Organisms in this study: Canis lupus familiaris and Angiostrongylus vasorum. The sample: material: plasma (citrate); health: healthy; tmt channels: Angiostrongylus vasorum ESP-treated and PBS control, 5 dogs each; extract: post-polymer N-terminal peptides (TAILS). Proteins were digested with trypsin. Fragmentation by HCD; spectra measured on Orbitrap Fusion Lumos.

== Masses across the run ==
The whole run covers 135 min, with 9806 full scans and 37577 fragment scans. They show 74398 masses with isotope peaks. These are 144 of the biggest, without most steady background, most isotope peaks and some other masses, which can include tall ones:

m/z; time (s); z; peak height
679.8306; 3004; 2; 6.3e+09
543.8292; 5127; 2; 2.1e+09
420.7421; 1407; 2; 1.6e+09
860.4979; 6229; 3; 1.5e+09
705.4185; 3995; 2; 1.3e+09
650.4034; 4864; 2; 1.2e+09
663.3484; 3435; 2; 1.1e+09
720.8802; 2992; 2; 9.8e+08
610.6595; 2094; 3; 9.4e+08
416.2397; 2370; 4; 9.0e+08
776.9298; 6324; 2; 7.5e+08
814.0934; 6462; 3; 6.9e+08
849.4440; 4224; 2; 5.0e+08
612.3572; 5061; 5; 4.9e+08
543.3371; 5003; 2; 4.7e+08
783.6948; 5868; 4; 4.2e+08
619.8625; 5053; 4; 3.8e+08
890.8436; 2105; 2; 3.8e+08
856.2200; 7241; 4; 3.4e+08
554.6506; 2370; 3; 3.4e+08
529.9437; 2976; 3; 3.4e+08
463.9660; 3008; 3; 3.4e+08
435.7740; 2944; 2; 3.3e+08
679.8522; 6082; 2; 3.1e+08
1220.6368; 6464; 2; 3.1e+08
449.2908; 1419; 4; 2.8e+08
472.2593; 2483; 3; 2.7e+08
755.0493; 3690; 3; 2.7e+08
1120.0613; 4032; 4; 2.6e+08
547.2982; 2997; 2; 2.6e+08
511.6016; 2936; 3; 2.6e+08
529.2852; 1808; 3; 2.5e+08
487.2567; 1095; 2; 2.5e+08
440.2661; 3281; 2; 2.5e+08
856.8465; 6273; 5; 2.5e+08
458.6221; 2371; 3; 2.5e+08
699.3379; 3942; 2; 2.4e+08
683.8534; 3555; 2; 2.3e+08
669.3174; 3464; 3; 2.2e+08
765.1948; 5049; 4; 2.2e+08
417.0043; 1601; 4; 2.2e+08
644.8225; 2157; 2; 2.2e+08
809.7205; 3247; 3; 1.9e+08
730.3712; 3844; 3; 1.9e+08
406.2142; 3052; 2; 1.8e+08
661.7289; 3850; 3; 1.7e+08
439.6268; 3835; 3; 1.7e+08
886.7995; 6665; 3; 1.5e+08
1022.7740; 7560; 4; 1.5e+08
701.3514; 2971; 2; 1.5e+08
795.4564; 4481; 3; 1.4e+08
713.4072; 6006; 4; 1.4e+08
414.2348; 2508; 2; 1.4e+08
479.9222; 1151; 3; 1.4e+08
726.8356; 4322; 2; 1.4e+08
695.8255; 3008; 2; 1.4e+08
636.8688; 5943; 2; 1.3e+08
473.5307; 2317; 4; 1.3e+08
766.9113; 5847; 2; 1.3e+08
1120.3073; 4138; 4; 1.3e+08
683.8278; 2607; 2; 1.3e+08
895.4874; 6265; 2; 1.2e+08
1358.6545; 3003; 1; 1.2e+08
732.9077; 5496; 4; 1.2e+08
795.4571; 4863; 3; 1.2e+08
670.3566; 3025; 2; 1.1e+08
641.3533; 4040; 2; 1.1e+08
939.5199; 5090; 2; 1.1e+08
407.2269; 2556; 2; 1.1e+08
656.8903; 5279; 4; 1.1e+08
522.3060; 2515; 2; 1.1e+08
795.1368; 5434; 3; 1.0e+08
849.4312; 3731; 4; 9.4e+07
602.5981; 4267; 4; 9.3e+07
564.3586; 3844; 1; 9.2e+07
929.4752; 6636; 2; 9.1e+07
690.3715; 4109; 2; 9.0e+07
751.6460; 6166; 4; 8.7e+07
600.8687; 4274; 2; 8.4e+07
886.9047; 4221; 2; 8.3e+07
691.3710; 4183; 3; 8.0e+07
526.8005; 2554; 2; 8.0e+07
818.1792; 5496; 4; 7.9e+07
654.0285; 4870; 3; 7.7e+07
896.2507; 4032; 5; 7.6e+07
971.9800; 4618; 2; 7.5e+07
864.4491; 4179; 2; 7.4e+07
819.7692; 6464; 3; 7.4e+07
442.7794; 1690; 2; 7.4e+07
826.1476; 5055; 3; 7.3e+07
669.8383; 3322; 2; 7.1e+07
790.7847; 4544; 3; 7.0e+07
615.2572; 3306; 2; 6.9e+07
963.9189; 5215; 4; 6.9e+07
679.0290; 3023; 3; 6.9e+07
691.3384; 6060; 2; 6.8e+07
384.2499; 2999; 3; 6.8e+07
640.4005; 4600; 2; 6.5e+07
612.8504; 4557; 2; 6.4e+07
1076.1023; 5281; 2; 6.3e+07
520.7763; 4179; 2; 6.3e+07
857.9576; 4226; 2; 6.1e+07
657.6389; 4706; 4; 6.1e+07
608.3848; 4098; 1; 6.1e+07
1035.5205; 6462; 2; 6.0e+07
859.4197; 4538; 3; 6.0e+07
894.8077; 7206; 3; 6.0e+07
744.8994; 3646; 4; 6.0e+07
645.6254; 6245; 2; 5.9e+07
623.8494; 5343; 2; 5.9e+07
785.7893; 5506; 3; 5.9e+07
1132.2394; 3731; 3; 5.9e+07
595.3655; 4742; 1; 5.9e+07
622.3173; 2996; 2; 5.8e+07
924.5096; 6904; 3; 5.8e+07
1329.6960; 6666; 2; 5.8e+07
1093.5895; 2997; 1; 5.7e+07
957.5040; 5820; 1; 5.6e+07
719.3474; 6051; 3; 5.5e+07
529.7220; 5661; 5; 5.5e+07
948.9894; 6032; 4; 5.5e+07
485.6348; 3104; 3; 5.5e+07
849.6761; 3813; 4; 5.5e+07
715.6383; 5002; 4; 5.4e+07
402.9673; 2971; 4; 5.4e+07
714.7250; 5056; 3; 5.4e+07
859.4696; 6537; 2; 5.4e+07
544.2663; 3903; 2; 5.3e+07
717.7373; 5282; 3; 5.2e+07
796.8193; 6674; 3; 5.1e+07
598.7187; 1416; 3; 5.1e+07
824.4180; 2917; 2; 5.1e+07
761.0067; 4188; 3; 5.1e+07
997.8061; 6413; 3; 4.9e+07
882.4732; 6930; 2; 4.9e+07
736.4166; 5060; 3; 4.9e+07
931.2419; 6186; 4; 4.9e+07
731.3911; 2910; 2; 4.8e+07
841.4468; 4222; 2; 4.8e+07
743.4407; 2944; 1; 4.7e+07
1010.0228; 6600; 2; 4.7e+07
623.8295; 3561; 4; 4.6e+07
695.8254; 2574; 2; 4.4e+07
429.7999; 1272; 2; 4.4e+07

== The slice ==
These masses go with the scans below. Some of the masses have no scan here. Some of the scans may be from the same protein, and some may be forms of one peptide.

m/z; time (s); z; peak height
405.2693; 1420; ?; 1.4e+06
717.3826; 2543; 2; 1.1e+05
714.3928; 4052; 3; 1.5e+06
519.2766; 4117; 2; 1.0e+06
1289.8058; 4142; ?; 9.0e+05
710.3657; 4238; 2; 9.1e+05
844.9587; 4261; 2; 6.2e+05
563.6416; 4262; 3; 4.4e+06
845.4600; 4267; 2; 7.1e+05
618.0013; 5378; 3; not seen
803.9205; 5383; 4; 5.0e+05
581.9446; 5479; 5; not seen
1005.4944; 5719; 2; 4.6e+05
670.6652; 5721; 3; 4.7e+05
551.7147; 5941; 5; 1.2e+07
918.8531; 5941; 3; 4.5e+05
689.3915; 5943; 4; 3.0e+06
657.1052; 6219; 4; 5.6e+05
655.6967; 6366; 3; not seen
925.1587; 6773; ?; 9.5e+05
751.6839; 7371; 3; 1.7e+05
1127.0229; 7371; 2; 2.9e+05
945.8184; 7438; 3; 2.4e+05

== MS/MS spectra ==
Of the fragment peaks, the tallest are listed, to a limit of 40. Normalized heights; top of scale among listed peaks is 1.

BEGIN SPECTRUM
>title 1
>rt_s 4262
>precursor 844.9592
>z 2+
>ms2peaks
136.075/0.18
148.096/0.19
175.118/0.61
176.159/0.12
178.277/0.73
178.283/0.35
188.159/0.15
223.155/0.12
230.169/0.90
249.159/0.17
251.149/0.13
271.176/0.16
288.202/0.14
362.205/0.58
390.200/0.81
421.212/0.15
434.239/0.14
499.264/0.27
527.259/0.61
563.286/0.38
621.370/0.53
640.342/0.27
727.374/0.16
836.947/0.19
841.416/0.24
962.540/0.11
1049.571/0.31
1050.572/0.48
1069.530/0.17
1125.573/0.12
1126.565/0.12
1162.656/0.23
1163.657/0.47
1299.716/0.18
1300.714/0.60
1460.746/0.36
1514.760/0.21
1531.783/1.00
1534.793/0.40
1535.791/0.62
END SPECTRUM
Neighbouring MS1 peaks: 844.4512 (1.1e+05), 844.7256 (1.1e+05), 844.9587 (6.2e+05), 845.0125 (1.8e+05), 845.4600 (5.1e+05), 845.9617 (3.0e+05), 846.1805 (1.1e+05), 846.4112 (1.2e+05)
Matched peaks: 175.118 = y1 | 288.202 = y2 | 621.370 = y5 | 962.540 = y8 | 1049.571 = y9 | 1162.656 = y10 | 1299.716 = y11 | 390.200 = b1 | 527.259 = b2 | 640.342 = b3 | 727.374 = b4 | 841.416 = b5 | 1125.573 = b8 | 563.286 = b8 2+ | 271.176 = y2-NH3 | 434.239 = y3-NH3 | 362.205 = a1 | 499.264 = a2 | 223.155 = int(HL-CO) | 251.149 = int(HL) | 136.075 = imm(Y) | 230.169 = tag ion
Peptide: (+229.16)-C(+57.02)HLSNLNGLYLR
P(correct): 99%
Source protein: Ficolin 2 (FCN2, A0A8C0PRX5, Canis lupus)

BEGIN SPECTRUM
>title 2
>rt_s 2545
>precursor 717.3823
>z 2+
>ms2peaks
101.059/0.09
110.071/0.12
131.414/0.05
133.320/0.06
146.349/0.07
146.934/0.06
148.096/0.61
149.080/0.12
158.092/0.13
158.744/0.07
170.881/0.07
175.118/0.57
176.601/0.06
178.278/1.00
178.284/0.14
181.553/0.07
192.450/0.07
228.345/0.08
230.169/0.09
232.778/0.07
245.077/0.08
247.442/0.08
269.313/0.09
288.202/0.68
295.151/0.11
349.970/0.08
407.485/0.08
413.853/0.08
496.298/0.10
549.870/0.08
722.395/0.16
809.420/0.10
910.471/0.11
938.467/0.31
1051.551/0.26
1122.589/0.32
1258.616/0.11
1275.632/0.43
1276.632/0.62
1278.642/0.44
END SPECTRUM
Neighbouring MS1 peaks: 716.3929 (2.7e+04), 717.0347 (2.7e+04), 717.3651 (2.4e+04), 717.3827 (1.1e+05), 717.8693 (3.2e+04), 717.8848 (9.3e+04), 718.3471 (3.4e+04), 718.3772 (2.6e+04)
Matched peaks: -
Peptide: none found

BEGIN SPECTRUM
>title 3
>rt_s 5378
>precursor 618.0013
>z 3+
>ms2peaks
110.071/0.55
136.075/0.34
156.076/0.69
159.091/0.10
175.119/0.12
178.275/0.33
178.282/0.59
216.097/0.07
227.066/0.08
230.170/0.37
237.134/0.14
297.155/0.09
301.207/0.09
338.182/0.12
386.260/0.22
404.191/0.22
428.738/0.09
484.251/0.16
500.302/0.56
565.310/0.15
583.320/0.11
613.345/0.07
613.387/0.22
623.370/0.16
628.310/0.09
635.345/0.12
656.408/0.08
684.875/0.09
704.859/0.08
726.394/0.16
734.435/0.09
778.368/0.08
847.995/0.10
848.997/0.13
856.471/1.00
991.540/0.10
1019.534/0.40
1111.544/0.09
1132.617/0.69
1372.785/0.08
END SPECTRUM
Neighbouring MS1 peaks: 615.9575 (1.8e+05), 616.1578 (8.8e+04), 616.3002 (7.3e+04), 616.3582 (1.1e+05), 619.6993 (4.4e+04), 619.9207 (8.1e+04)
Matched peaks: 156.076 = y1 | 484.251 = y4 | 583.320 = y5 | 1111.544 = y9 | 386.260 = b2 | 500.302 = b3 | 613.387 = b4 | 856.471 = b6 | 1019.534 = b7 | 1132.617 = b8 | 635.345 = b9 2+ | 684.875 = b10 2+ | 565.310 = y5-H2O | 726.394 = b11-H2O 2+ | 991.540 = a7 | 216.097 = int(TN) | 237.134 = int(HV) | 338.182 = int(HVT) | 110.071 = imm(H) | 136.075 = imm(Y) | 230.170 = tag ion
Peptide: (+229.16)-GVNLQDYLHVTNIH
P(correct): 99%
Source protein: Coagulation factor XIII A chain (A0A8C0NAU3, Canis lupus)

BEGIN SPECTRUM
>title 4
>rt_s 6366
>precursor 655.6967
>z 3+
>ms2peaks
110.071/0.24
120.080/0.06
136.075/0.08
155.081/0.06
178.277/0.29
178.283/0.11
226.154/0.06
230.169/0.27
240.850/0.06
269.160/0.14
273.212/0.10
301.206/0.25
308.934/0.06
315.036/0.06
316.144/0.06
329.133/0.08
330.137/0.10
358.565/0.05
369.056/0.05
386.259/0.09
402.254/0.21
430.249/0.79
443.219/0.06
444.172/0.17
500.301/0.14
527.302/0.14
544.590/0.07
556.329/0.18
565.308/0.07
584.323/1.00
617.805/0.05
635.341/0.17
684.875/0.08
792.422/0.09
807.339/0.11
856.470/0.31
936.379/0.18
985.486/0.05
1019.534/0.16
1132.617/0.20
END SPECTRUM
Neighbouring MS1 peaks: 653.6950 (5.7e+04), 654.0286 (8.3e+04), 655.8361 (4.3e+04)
Against scan 3, the neutral mass is about 113.09 Da heavier. Shared peaks include that scan's b2, b3, b6, b7, b8, b9 2+ and b10 2+. Shifted by that mass: scan 3's y1 to 269.160 (y2 here).
Matched peaks: 269.160 = y2 | 386.259 = b2 | 500.301 = b3 | 856.470 = b6 | 1019.534 = b7 | 1132.617 = b8 | 635.341 = b9 2+ | 684.875 = b10 2+ | 792.422 = b12 2+ | 110.071 = imm(H) | 136.075 = imm(Y) | 230.169 = tag ion
Peptide: (+229.16)-GVNLQDYLHVTNIHL
P(correct): 99%
Source protein: Coagulation factor XIII A chain (A0A8C0NAU3, Canis lupus)

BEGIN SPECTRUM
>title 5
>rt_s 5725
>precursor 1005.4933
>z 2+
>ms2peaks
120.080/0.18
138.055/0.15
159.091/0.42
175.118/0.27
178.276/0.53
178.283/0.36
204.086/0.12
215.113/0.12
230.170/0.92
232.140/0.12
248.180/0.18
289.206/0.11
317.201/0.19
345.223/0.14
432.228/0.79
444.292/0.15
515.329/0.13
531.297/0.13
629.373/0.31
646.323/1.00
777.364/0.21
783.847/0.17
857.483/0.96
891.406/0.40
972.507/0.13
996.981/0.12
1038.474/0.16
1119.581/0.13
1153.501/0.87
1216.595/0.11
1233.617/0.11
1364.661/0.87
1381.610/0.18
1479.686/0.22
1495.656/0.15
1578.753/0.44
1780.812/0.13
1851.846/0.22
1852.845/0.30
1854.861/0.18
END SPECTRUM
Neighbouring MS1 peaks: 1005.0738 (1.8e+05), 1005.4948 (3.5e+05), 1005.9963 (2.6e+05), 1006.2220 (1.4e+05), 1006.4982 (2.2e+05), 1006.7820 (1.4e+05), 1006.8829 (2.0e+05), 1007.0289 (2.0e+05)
Matched peaks: 175.118 = y1 | 232.140 = y2 | 345.223 = y3 | 444.292 = y4 | 515.329 = y5 | 629.373 = y6 | 857.483 = y8 | 972.507 = y9 | 1119.581 = y10 | 1233.617 = y11 | 1364.661 = y12 | 1479.686 = y13 | 1578.753 = y14 | 317.201 = b1 | 432.228 = b2 | 531.297 = b3 | 646.323 = b4 | 777.364 = b5 | 891.406 = b6 | 1038.474 = b7 | 1153.501 = b8 | 1381.610 = b10 | 1495.656 = b11 | 215.113 = y2-NH3 | 1216.595 = y11-NH3 | 289.206 = a1 | 996.981 = precursor-NH3 2+ | 120.080 = imm(F) | 230.170 = tag ion
Peptide: (+229.16)-SDVDMNFDVENAVLGR
P(correct): 99%
Source protein: Coagulation factor XIII A chain (A0A8C0NAU3, Canis lupus)

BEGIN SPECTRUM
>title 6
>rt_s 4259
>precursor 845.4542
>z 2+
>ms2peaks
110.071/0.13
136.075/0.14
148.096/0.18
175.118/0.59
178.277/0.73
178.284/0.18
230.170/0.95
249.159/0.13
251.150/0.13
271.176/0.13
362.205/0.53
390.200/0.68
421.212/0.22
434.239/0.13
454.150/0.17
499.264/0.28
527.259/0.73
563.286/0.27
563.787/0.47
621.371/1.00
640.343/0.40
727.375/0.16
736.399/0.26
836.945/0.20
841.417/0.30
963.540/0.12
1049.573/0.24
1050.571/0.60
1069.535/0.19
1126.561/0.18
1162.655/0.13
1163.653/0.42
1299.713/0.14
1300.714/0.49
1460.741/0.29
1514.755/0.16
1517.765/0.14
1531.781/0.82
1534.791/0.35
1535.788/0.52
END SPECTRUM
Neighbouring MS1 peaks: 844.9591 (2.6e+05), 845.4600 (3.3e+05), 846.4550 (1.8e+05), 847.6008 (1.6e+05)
Relative to scan 1, this peptide measures about 0.99 Da heavier. The peaks in common include scan 1's b1, b2, b3, b4, b5, y1 and y5. Moved by the same mass, divided by the ion's charge: scan 1's b8 to 1126.561, b8 2+ to 563.787, y8 to 963.540, y9 to 1050.571, y10 to 1163.653.
Matched peaks: 175.118 = y1 | 621.371 = y5 | 736.399 = y6 | 963.540 = y8 | 1050.571 = y9 | 1163.653 = y10 | 1300.714 = y11 | 390.200 = b1 | 527.259 = b2 | 640.343 = b3 | 727.375 = b4 | 841.417 = b5 | 1069.535 = b7 | 1126.561 = b8 | 563.787 = b8 2+ | 271.176 = y2-NH3 | 434.239 = y3-NH3 | 362.205 = a1 | 499.264 = a2 | 836.945 = precursor-NH3 2+ | 251.150 = int(HL) | 110.071 = imm(H) | 136.075 = imm(Y) | 230.170 = tag ion
Peptide: (+229.16)-C(+57.02)HLSNLN(+0.98)GLYLR
P(correct): 99%
Source protein: Ficolin 2 (FCN2, A0A8C0PRX5, Canis lupus)

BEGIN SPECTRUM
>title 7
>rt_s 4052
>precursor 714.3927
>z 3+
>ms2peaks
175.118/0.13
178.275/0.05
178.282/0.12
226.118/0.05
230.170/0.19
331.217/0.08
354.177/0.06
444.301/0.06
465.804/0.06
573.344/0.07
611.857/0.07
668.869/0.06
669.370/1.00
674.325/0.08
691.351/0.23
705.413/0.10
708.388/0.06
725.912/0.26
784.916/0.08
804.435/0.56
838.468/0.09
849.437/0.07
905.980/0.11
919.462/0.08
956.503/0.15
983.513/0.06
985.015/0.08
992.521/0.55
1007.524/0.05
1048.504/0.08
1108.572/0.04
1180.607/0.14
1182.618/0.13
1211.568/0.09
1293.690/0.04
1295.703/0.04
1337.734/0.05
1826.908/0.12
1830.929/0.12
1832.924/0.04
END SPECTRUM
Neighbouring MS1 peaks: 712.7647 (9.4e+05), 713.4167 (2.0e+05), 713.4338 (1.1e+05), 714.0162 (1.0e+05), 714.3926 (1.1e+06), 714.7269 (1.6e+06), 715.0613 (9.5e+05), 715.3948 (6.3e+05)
Matched peaks: 175.118 = y1 | 691.351 = y5 | 804.435 = y6 | 919.462 = y7 | 1048.504 = y8 | 1211.568 = y9 | 784.916 = y10 2+ | 849.437 = y11 2+ | 905.980 = y12 2+ | 331.217 = b1 | 444.301 = b2 | 573.344 = b3 | 465.804 = b4 2+ | 611.857 = b6 2+ | 1337.734 = b7 | 669.370 = b7 2+ | 725.912 = b8 2+ | 838.468 = b10 2+ | 674.325 = y5-NH3 | 708.388 = precursor-H2O 3+ | 226.118 = int(PQ) | 354.177 = int(PQQ) | 230.170 = tag ion
Peptide: (+229.16)-TIEK(+229.16)YEDIPQQYR
P(correct): 99%
Source protein: Fatty-acid and retinol-binding protein 1 (A0A0K0DR15, Angiostrongylus cantonensis)

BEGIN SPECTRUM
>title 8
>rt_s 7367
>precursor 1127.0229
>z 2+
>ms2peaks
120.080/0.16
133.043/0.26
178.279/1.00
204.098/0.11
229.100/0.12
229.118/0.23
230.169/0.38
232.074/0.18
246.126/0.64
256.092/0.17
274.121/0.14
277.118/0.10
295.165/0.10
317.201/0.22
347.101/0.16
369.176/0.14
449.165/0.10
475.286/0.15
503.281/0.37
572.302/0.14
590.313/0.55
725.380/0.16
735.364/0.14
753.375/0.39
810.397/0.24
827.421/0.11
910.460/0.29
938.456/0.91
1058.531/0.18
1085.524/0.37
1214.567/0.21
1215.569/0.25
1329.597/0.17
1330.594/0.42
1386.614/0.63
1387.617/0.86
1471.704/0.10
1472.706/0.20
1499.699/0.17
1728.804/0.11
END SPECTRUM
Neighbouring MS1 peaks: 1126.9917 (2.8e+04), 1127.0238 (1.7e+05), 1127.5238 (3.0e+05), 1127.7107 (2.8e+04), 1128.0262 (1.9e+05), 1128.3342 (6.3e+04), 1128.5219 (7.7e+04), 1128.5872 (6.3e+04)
Matched peaks: 295.165 = y2 | 317.201 = b1 | 503.281 = b2 | 590.313 = b3 | 753.375 = b4 | 810.397 = b5 | 938.456 = b6 | 1085.524 = b7 | 1214.567 = b8 | 1329.597 = b9 | 1386.614 = b10 | 1499.699 = b11 | 572.302 = b3-H2O | 735.364 = b4-H2O | 475.286 = a2 | 725.380 = a4 | 910.460 = a6 | 1471.704 = a11 | 229.118 = int(LD) | 232.074 = int(AC(+57.02)) | 246.126 = int(C(+57.02)L-CO) | 274.121 = int(C(+57.02)L) | 277.118 = int(FE) | 347.101 = int(DAC(+57.02)) | 449.165 = int(FEDG) | 120.080 = imm(F) | 133.043 = imm(C(cam)) | 230.169 = tag ion | 1215.569 = b8 isotope | 1387.617 = b10 isotope
Peptide: (+229.16)-SWSYGQFEDGILDAC(+57.02)LY
P(correct): 99%
Source protein: Coagulation factor XIII A chain (A0A8C0NAU3, Canis lupus)

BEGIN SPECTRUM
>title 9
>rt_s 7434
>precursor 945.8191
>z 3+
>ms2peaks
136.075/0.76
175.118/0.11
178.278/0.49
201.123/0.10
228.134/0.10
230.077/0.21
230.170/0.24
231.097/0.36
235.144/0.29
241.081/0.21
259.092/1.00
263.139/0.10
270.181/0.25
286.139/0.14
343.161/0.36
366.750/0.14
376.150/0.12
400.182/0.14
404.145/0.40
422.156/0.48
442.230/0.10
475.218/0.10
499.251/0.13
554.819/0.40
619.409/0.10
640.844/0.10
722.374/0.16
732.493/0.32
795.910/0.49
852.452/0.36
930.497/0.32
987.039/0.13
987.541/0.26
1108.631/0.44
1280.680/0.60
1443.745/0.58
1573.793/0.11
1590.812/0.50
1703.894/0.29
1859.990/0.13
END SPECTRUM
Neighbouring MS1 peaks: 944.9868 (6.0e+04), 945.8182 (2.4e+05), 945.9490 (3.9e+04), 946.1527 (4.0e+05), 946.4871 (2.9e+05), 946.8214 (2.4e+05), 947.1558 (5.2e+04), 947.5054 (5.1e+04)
Matched peaks: 175.118 = y1 | 619.409 = y3 | 732.493 = y4 | 366.750 = y4 2+ | 1108.631 = y7 | 554.819 = y7 2+ | 1280.680 = y9 | 640.844 = y9 2+ | 1443.745 = y10 | 722.374 = y10 2+ | 1590.812 = y11 | 795.910 = y11 2+ | 1703.894 = y12 | 852.452 = y12 2+ | 1859.990 = y14 | 930.497 = y14 2+ | 987.039 = y15 2+ | 259.092 = b2 | 422.156 = b3 | 1573.793 = y11-NH3 | 241.081 = b2-H2O | 404.145 = b3-H2O | 231.097 = a2 | 228.134 = int(LN) | 230.077 = int(ND) | 235.144 = int(YV-CO) | 263.139 = int(YV) | 270.181 = int(IGV) | 286.139 = int(DIG) | 343.161 = int(LND) | 400.182 = int(NDIG) | 442.230 = int(VLND) | 136.075 = imm(Y) | 230.170 = tag ion | 987.541 = y15 2+ isotope
Peptide: EEYVLNDIGVIFYGDFNDIK(+229.16)SR
P(correct): 99%
Source protein: Coagulation factor XIII A chain (A0A8C0NAU3, Canis lupus)

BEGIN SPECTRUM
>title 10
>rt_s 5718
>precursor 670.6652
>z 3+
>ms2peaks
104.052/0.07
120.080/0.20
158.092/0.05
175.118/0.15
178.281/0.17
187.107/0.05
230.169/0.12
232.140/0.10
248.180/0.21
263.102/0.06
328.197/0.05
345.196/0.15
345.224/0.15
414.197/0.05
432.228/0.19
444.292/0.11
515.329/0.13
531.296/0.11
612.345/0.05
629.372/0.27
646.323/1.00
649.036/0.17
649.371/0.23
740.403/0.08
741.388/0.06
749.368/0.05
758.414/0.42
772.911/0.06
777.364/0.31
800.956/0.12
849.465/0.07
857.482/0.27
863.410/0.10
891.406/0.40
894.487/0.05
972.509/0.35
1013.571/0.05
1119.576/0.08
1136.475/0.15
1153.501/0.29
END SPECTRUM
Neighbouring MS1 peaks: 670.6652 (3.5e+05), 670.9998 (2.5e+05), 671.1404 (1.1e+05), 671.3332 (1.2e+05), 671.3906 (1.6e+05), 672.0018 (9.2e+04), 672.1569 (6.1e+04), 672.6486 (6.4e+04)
The same neutral mass as scan 5, in a different charge state and at about the same time. Shared peaks include that scan's y2, y3, y4, y5, y6, y8, y9 and y10.
Matched peaks: 175.118 = y1 | 232.140 = y2 | 345.224 = y3 | 444.292 = y4 | 515.329 = y5 | 629.372 = y6 | 758.414 = y7 | 857.482 = y8 | 972.509 = y9 | 1119.576 = y10 | 432.228 = b2 | 531.296 = b3 | 646.323 = b4 | 777.364 = b5 | 891.406 = b6 | 1153.501 = b8 | 158.092 = y1-NH3 | 328.197 = y3-NH3 | 612.345 = y6-NH3 | 740.403 = y7-H2O | 741.388 = y7-NH3 | 1136.475 = b8-NH3 | 749.368 = a5 | 863.410 = a6 | 263.102 = int(FD) | 414.197 = int(VENA) | 104.052 = imm(M) | 120.080 = imm(F) | 230.169 = tag ion
Peptide: (+229.16)-SDVDMNFDVENAVLGR
P(correct): 99%
Source protein: Coagulation factor XIII A chain (A0A8C0NAU3, Canis lupus)

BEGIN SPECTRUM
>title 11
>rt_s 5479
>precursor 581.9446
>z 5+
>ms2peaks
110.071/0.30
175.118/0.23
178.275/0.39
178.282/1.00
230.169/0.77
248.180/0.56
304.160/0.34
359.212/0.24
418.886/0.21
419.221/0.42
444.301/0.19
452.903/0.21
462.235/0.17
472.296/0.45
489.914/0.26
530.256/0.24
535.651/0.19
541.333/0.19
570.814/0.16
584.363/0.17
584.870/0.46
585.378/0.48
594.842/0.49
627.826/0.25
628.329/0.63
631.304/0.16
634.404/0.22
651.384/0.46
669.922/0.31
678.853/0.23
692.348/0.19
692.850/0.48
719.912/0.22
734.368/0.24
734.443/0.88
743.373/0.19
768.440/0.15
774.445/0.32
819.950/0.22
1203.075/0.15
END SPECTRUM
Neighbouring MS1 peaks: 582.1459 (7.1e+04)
Matched peaks: 175.118 = y1 | 304.160 = y2 | 530.256 = y4 | 631.304 = y5 | 594.842 = y8 2+ | 651.384 = y9 2+ | 719.912 = y10 2+ | 819.950 = y12 2+ | 774.445 = y16 3+ | 359.212 = b1 | 472.296 = b2 | 585.378 = b3 | 584.870 = b6 2+ | 634.404 = b7 2+ | 669.922 = b8 2+ | 734.443 = b9 2+ | 535.651 = b10 3+ | 444.301 = a2 | 584.363 = int(PEK(+229.16)) | 110.071 = imm(H) | 230.169 = tag ion
Peptide: (+229.16)-EIIPEK(+229.16)VAEHLK(+229.16)SITPEER
P(correct): 99%
Source protein: Fatty-acid and retinol-binding protein 1 (A0A0K0DR15, Angiostrongylus cantonensis)

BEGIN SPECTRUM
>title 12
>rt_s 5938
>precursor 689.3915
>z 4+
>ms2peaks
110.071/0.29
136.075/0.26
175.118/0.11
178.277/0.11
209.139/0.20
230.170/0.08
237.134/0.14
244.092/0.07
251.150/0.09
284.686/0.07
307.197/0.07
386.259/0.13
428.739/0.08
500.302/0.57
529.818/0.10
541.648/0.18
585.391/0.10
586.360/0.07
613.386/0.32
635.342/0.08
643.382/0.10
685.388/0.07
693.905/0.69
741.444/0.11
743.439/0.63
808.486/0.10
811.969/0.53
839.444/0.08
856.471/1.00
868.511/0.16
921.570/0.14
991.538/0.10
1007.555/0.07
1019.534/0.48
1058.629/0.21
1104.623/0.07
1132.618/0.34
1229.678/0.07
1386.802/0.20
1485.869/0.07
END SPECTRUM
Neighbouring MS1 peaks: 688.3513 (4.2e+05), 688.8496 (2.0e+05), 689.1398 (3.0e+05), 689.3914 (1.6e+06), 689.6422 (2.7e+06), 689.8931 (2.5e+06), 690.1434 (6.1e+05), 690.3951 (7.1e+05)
Relative to scan 4, the neutral mass is about 789.47 Da heavier. Shared peaks include that scan's b2, b3, b6, b7, b8 and b9 2+. Moved by the same mass: scan 4's y2 to 1058.629 (y6 here).
Matched peaks: 175.118 = y1 | 808.486 = y4 | 921.570 = y5 | 1058.629 = y6 | 529.818 = y6 2+ | 586.360 = y7 2+ | 643.382 = y8 2+ | 1386.802 = y9 | 693.905 = y9 2+ | 1485.869 = y10 | 743.439 = y10 2+ | 811.969 = y11 2+ | 541.648 = y11 3+ | 868.511 = y12 2+ | 1007.555 = y14 2+ | 386.259 = b2 | 500.302 = b3 | 613.386 = b4 | 741.444 = b5 | 856.471 = b6 | 1019.534 = b7 | 1132.618 = b8 | 635.342 = b9 2+ | 685.388 = y9-NH3 2+ | 839.444 = b6-NH3 | 585.391 = a4 | 991.538 = a7 | 1104.623 = a8 | 209.139 = int(HV-CO) | 237.134 = int(HV) | 244.092 = int(QD) | 251.150 = int(LH) | 110.071 = imm(H) | 136.075 = imm(Y) | 230.170 = tag ion
Peptide: (+229.16)-GVNLQDYLHVTNIHLFK(+229.16)ER
P(correct): 99%
Source protein: Coagulation factor XIII A chain (A0A8C0NAU3, Canis lupus)

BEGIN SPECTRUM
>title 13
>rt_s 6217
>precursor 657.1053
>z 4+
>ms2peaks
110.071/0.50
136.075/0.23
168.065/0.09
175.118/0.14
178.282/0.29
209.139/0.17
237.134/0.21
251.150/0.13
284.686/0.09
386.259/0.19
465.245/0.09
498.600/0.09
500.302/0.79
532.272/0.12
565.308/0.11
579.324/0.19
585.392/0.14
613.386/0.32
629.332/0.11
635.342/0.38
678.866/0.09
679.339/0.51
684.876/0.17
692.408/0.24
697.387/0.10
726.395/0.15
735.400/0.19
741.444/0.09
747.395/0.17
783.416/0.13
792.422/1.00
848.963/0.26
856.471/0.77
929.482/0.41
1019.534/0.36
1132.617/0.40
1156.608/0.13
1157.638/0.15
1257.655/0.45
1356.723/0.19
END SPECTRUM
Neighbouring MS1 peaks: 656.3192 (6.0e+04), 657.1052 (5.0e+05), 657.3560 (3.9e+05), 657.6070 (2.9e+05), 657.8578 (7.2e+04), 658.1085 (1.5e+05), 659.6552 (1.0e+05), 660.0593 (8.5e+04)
Relative to scan 12, the neutral mass is about 129.14 Da lighter. The peaks in common include that scan's b3, b4, b5, b6, b7, b8, b9 2+ and y1. Shifted by that mass, divided by the ion's charge: that scan's y4 to 679.339, y5 to 792.422, y6 to 929.482, y6 2+ to 465.245, y9 to 1257.655.
Matched peaks: 175.118 = y1 | 532.272 = y3 | 679.339 = y4 | 792.422 = y5 | 929.482 = y6 | 465.245 = y6 2+ | 1156.608 = y8 | 1257.655 = y9 | 629.332 = y9 2+ | 1356.723 = y10 | 678.866 = y10 2+ | 747.395 = y11 2+ | 498.600 = y11 3+ | 386.259 = b2 | 500.302 = b3 | 613.386 = b4 | 741.444 = b5 | 856.471 = b6 | 1019.534 = b7 | 1132.617 = b8 | 635.342 = b9 2+ | 684.876 = b10 2+ | 735.400 = b11 2+ | 848.963 = b13 2+ | 726.395 = b11-H2O 2+ | 783.416 = b12-H2O 2+ | 585.392 = a4 | 209.139 = int(HV-CO) | 237.134 = int(HV) | 251.150 = int(LH) | 110.071 = imm(H) | 136.075 = imm(Y)
Peptide: (+229.16)-GVNLQDYLHVTNIHLFK(+100.02)ER
P(correct): 90%
Source protein: Coagulation factor XIII A chain (A0A8C0NAU3, Canis lupus)

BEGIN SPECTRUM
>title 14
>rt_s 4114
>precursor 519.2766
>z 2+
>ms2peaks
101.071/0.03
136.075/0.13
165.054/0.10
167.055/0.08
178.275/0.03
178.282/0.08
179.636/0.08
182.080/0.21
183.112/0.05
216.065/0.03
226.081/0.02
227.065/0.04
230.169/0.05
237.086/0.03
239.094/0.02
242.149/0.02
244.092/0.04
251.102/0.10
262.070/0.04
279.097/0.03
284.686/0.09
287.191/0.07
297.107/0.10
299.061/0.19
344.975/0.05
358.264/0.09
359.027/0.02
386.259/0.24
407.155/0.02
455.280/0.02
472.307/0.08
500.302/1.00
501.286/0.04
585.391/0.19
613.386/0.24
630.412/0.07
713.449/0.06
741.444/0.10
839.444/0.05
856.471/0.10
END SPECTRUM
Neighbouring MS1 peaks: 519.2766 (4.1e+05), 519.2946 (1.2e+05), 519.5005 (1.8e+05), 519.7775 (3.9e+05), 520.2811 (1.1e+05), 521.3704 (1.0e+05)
Relative to scan 3, this peptide measures about 814.44 Da lighter. Shared peaks include that scan's b2, b3, b4 and b6. Shifted by that mass: that scan's y9 to 297.107 (y2 here).
Matched peaks: 182.080 = y1 | 297.107 = y2 | 287.191 = b1 | 386.259 = b2 | 500.302 = b3 | 613.386 = b4 | 741.444 = b5 | 856.471 = b6 | 279.097 = y2-H2O | 407.155 = y3-H2O | 839.444 = b6-NH3 | 358.264 = a2 | 472.307 = a3 | 585.391 = a4 | 713.449 = a5 | 242.149 = int(LQ) | 244.092 = int(QD) | 101.071 = imm(Q) | 136.075 = imm(Y) | 230.169 = tag ion
Peptide: (+229.16)-GVNLQDY
P(correct): 99%
Source protein: Coagulation factor XIII A chain (A0A8C0NAU3, Canis lupus)

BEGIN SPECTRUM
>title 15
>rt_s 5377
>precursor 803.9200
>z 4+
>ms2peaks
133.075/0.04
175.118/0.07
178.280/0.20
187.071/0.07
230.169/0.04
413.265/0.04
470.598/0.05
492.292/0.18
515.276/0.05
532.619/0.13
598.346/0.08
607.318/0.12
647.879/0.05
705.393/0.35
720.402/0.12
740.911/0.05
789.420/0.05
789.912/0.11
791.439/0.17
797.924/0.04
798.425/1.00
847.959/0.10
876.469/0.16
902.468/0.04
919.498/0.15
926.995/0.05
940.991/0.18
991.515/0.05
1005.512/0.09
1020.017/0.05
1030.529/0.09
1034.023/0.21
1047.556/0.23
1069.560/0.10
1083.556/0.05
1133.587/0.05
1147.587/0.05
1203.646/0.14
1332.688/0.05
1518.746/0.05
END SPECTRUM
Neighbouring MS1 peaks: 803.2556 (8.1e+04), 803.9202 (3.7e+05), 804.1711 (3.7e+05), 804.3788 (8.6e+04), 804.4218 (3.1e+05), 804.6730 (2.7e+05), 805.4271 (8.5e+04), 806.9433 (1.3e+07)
Matched peaks: 175.118 = y1 | 492.292 = y4 | 607.318 = y5 | 720.402 = y6 | 791.439 = y7 | 919.498 = y8 | 1047.556 = y9 | 1203.646 = y11 | 1332.688 = y12 | 1518.746 = y14 | 598.346 = b11 2+ | 647.879 = b12 2+ | 705.393 = b13 2+ | 470.598 = b13 3+ | 740.911 = b14 2+ | 798.425 = b15 2+ | 532.619 = b15 3+ | 847.959 = b16 2+ | 876.469 = b17 2+ | 940.991 = b18 2+ | 1005.512 = b19 2+ | 1034.023 = b20 2+ | 1083.556 = b21 2+ | 1147.587 = b22 2+ | 902.468 = y8-NH3 | 1030.529 = y9-NH3 | 515.276 = y9-H2O 2+ | 789.420 = b15-H2O 2+ | 789.912 = b15-NH3 2+ | 187.071 = int(DA) | 230.169 = tag ion
Peptide: (+229.16)-RGSRPGAVGGAVDADVGEEGVQQALDFAVR
P(correct): 99%
Source protein: Cystatin domain-containing protein (A0A8C0P7S5, Canis lupus)

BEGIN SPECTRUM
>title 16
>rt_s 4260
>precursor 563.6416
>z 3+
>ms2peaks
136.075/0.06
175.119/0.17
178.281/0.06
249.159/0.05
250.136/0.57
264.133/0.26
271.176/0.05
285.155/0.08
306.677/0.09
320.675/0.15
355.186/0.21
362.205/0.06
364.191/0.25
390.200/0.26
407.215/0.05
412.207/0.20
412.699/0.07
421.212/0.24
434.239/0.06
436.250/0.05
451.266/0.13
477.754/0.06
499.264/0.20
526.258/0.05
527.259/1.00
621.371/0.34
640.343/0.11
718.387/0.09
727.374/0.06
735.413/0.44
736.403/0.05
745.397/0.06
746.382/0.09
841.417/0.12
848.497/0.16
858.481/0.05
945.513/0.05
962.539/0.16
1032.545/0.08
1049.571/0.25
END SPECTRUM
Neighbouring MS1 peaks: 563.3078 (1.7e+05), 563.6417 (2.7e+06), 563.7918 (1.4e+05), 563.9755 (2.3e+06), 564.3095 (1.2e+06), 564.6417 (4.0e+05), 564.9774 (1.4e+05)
The same neutral mass as scan 1, at another charge and at about the same time. The peaks in common include scan 1's b2, b3, b4, b5, y1, y5, y8 and y9.
Matched peaks: 175.119 = y1 | 451.266 = y3 | 621.371 = y5 | 735.413 = y6 | 848.497 = y7 | 962.539 = y8 | 1049.571 = y9 | 390.200 = b1 | 527.259 = b2 | 264.133 = b2 2+ | 640.343 = b3 | 320.675 = b3 2+ | 727.374 = b4 | 364.191 = b4 2+ | 841.417 = b5 | 421.212 = b5 2+ | 477.754 = b6 2+ | 271.176 = y2-NH3 | 434.239 = y3-NH3 | 718.387 = y6-NH3 | 945.513 = y8-NH3 | 1032.545 = y9-NH3 | 355.186 = b4-H2O 2+ | 412.207 = b5-H2O 2+ | 412.699 = b5-NH3 2+ | 526.258 = b7-NH3 2+ | 362.205 = a1 | 499.264 = a2 | 285.155 = int(LNG) | 136.075 = imm(Y)
Peptide: (+229.16)-C(+57.02)HLSNLNGLYLR
P(correct): 99%
Source protein: Ficolin 2 (FCN2, A0A8C0PRX5, Canis lupus)

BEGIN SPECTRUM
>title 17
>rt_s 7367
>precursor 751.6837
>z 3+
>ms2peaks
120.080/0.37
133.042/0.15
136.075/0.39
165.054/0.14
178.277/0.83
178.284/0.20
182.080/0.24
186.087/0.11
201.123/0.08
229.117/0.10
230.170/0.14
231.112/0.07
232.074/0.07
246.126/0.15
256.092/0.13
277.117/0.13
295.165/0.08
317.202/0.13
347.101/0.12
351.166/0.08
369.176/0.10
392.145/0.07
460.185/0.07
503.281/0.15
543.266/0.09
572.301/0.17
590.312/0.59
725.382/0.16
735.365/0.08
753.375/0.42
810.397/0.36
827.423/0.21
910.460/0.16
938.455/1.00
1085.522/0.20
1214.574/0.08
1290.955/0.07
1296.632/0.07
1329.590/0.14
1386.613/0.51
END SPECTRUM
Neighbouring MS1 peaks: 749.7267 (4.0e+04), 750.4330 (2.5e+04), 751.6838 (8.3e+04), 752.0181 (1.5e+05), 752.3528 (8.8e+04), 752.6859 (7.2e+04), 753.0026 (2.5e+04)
Same neutral mass as scan 8, in a different charge state and at about the same time. Shared peaks include scan 8's b4, b5, b6, b7, b8, b9, b10 and y2.
Matched peaks: 182.080 = y1 | 295.165 = y2 | 317.202 = b1 | 503.281 = b2 | 590.312 = b3 | 753.375 = b4 | 810.397 = b5 | 938.455 = b6 | 1085.522 = b7 | 1214.574 = b8 | 1329.590 = b9 | 1386.613 = b10 | 572.301 = b3-H2O | 735.365 = b4-H2O | 725.382 = a4 | 910.460 = a6 | 186.087 = int(GQ) | 201.123 = int(LD-CO) | 229.117 = int(LD) | 232.074 = int(AC(+57.02)) | 277.117 = int(FE) | 347.101 = int(DAC(+57.02)) | 392.145 = int(FED) | 460.185 = int(LDAC(+57.02)) | 120.080 = imm(F) | 133.042 = imm(C(cam)) | 136.075 = imm(Y) | 230.170 = tag ion
Peptide: (+229.16)-SWSYGQFEDGILDAC(+57.02)LY
P(correct): 99%
Source protein: Coagulation factor XIII A chain (A0A8C0NAU3, Canis lupus)

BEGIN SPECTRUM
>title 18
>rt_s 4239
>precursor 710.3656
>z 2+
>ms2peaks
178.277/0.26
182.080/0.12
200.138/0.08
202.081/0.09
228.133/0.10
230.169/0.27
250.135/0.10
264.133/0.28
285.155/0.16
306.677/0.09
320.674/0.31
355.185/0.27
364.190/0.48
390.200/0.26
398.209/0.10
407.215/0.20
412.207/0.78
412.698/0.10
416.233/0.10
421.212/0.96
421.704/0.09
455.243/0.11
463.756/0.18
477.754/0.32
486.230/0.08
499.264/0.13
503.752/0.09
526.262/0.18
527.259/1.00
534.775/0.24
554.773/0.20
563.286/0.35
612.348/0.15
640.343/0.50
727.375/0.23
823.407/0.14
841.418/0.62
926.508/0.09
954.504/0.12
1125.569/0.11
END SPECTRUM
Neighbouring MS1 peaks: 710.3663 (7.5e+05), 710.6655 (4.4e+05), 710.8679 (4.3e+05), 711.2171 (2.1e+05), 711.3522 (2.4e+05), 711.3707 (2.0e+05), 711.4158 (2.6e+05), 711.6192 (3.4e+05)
Compared with scan 16, this peptide measures about 269.19 Da lighter. Shared peaks include that scan's b1, b2, b3, b4, b5, b5 2+ and b6 2+. Shifted by that mass: that scan's y3 to 182.080 (y1 here).
Matched peaks: 182.080 = y1 | 390.200 = b1 | 527.259 = b2 | 640.343 = b3 | 727.375 = b4 | 841.418 = b5 | 421.212 = b5 2+ | 954.504 = b6 | 477.754 = b6 2+ | 534.775 = b7 2+ | 1125.569 = b8 | 563.286 = b8 2+ | 823.407 = b5-H2O | 412.207 = b5-H2O 2+ | 412.698 = b5-NH3 2+ | 526.262 = b7-NH3 2+ | 554.773 = b8-NH3 2+ | 499.264 = a2 | 612.348 = a3 | 926.508 = a6 | 200.138 = int(NL-CO) | 202.081 = int(SN) | 228.133 = int(NL) | 285.155 = int(LNG) | 230.169 = tag ion
Peptide: (+229.16)-C(+57.02)HLSNLNGLY
P(correct): 99%
Source protein: Ficolin 2 (FCN2, A0A8C0PRX5, Canis lupus)

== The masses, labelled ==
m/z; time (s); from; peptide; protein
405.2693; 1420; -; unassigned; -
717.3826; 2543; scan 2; unassigned; -
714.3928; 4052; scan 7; (+229.16)-TIEK(+229.16)YEDIPQQYR; Fatty-acid and retinol-binding protein 1 (A0A0K0DR15)
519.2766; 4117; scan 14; (+229.16)-GVNLQDY; Coagulation factor XIII A chain (A0A8C0NAU3)
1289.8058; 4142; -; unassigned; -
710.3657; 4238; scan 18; (+229.16)-C(+57.02)HLSNLNGLY; FCN2
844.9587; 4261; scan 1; (+229.16)-C(+57.02)HLSNLNGLYLR; FCN2
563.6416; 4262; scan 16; (+229.16)-C(+57.02)HLSNLNGLYLR; FCN2
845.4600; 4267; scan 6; (+229.16)-C(+57.02)HLSNLN(+0.98)GLYLR; FCN2
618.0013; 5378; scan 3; (+229.16)-GVNLQDYLHVTNIH; Coagulation factor XIII A chain (A0A8C0NAU3)
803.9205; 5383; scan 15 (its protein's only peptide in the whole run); (+229.16)-RGSRPGAVGGAVDADVGEEGVQQALDFAVR; Cystatin domain-containing protein (A0A8C0P7S5) (rests on one peptide)
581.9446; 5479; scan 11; (+229.16)-EIIPEK(+229.16)VAEHLK(+229.16)SITPEER; Fatty-acid and retinol-binding protein 1 (A0A0K0DR15)
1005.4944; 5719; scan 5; (+229.16)-SDVDMNFDVENAVLGR; Coagulation factor XIII A chain (A0A8C0NAU3)
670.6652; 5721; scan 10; (+229.16)-SDVDMNFDVENAVLGR; Coagulation factor XIII A chain (A0A8C0NAU3)
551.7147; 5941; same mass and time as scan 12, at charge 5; (+229.16)-GVNLQDYLHVTNIHLFK(+229.16)ER; Coagulation factor XIII A chain (A0A8C0NAU3)
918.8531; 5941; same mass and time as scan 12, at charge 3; (+229.16)-GVNLQDYLHVTNIHLFK(+229.16)ER; Coagulation factor XIII A chain (A0A8C0NAU3)
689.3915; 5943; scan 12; (+229.16)-GVNLQDYLHVTNIHLFK(+229.16)ER; Coagulation factor XIII A chain (A0A8C0NAU3)
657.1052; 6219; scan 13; (+229.16)-GVNLQDYLHVTNIHLFK(+100.02)ER; Coagulation factor XIII A chain (A0A8C0NAU3)
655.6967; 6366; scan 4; (+229.16)-GVNLQDYLHVTNIHL; Coagulation factor XIII A chain (A0A8C0NAU3)
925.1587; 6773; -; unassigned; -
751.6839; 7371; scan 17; (+229.16)-SWSYGQFEDGILDAC(+57.02)LY; Coagulation factor XIII A chain (A0A8C0NAU3)
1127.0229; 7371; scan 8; (+229.16)-SWSYGQFEDGILDAC(+57.02)LY; Coagulation factor XIII A chain (A0A8C0NAU3)
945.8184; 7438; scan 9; EEYVLNDIGVIFYGDFNDIK(+229.16)SR; Coagulation factor XIII A chain (A0A8C0NAU3)

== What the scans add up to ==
- Scans 1, 6, 16 and 18: 2 peptides of Ficolin 2 (FCN2, A0A8C0PRX5, Canis lupus). These scans cover residues 279-290 of its 322 residues.
- Scans 3, 4, 5, 8, 9, 10, 12, 13, 14 and 17: 7 peptides of Coagulation factor XIII A chain (A0A8C0NAU3, Canis lupus). These scans cover residues 75-93, 239-277 and 553-568 of its 768 residues.
- Scans 7 and 11: 2 peptides of Fatty-acid and retinol-binding protein 1 (A0A0K0DR15, Angiostrongylus cantonensis). These scans cover residues 20-51 of its 180 residues.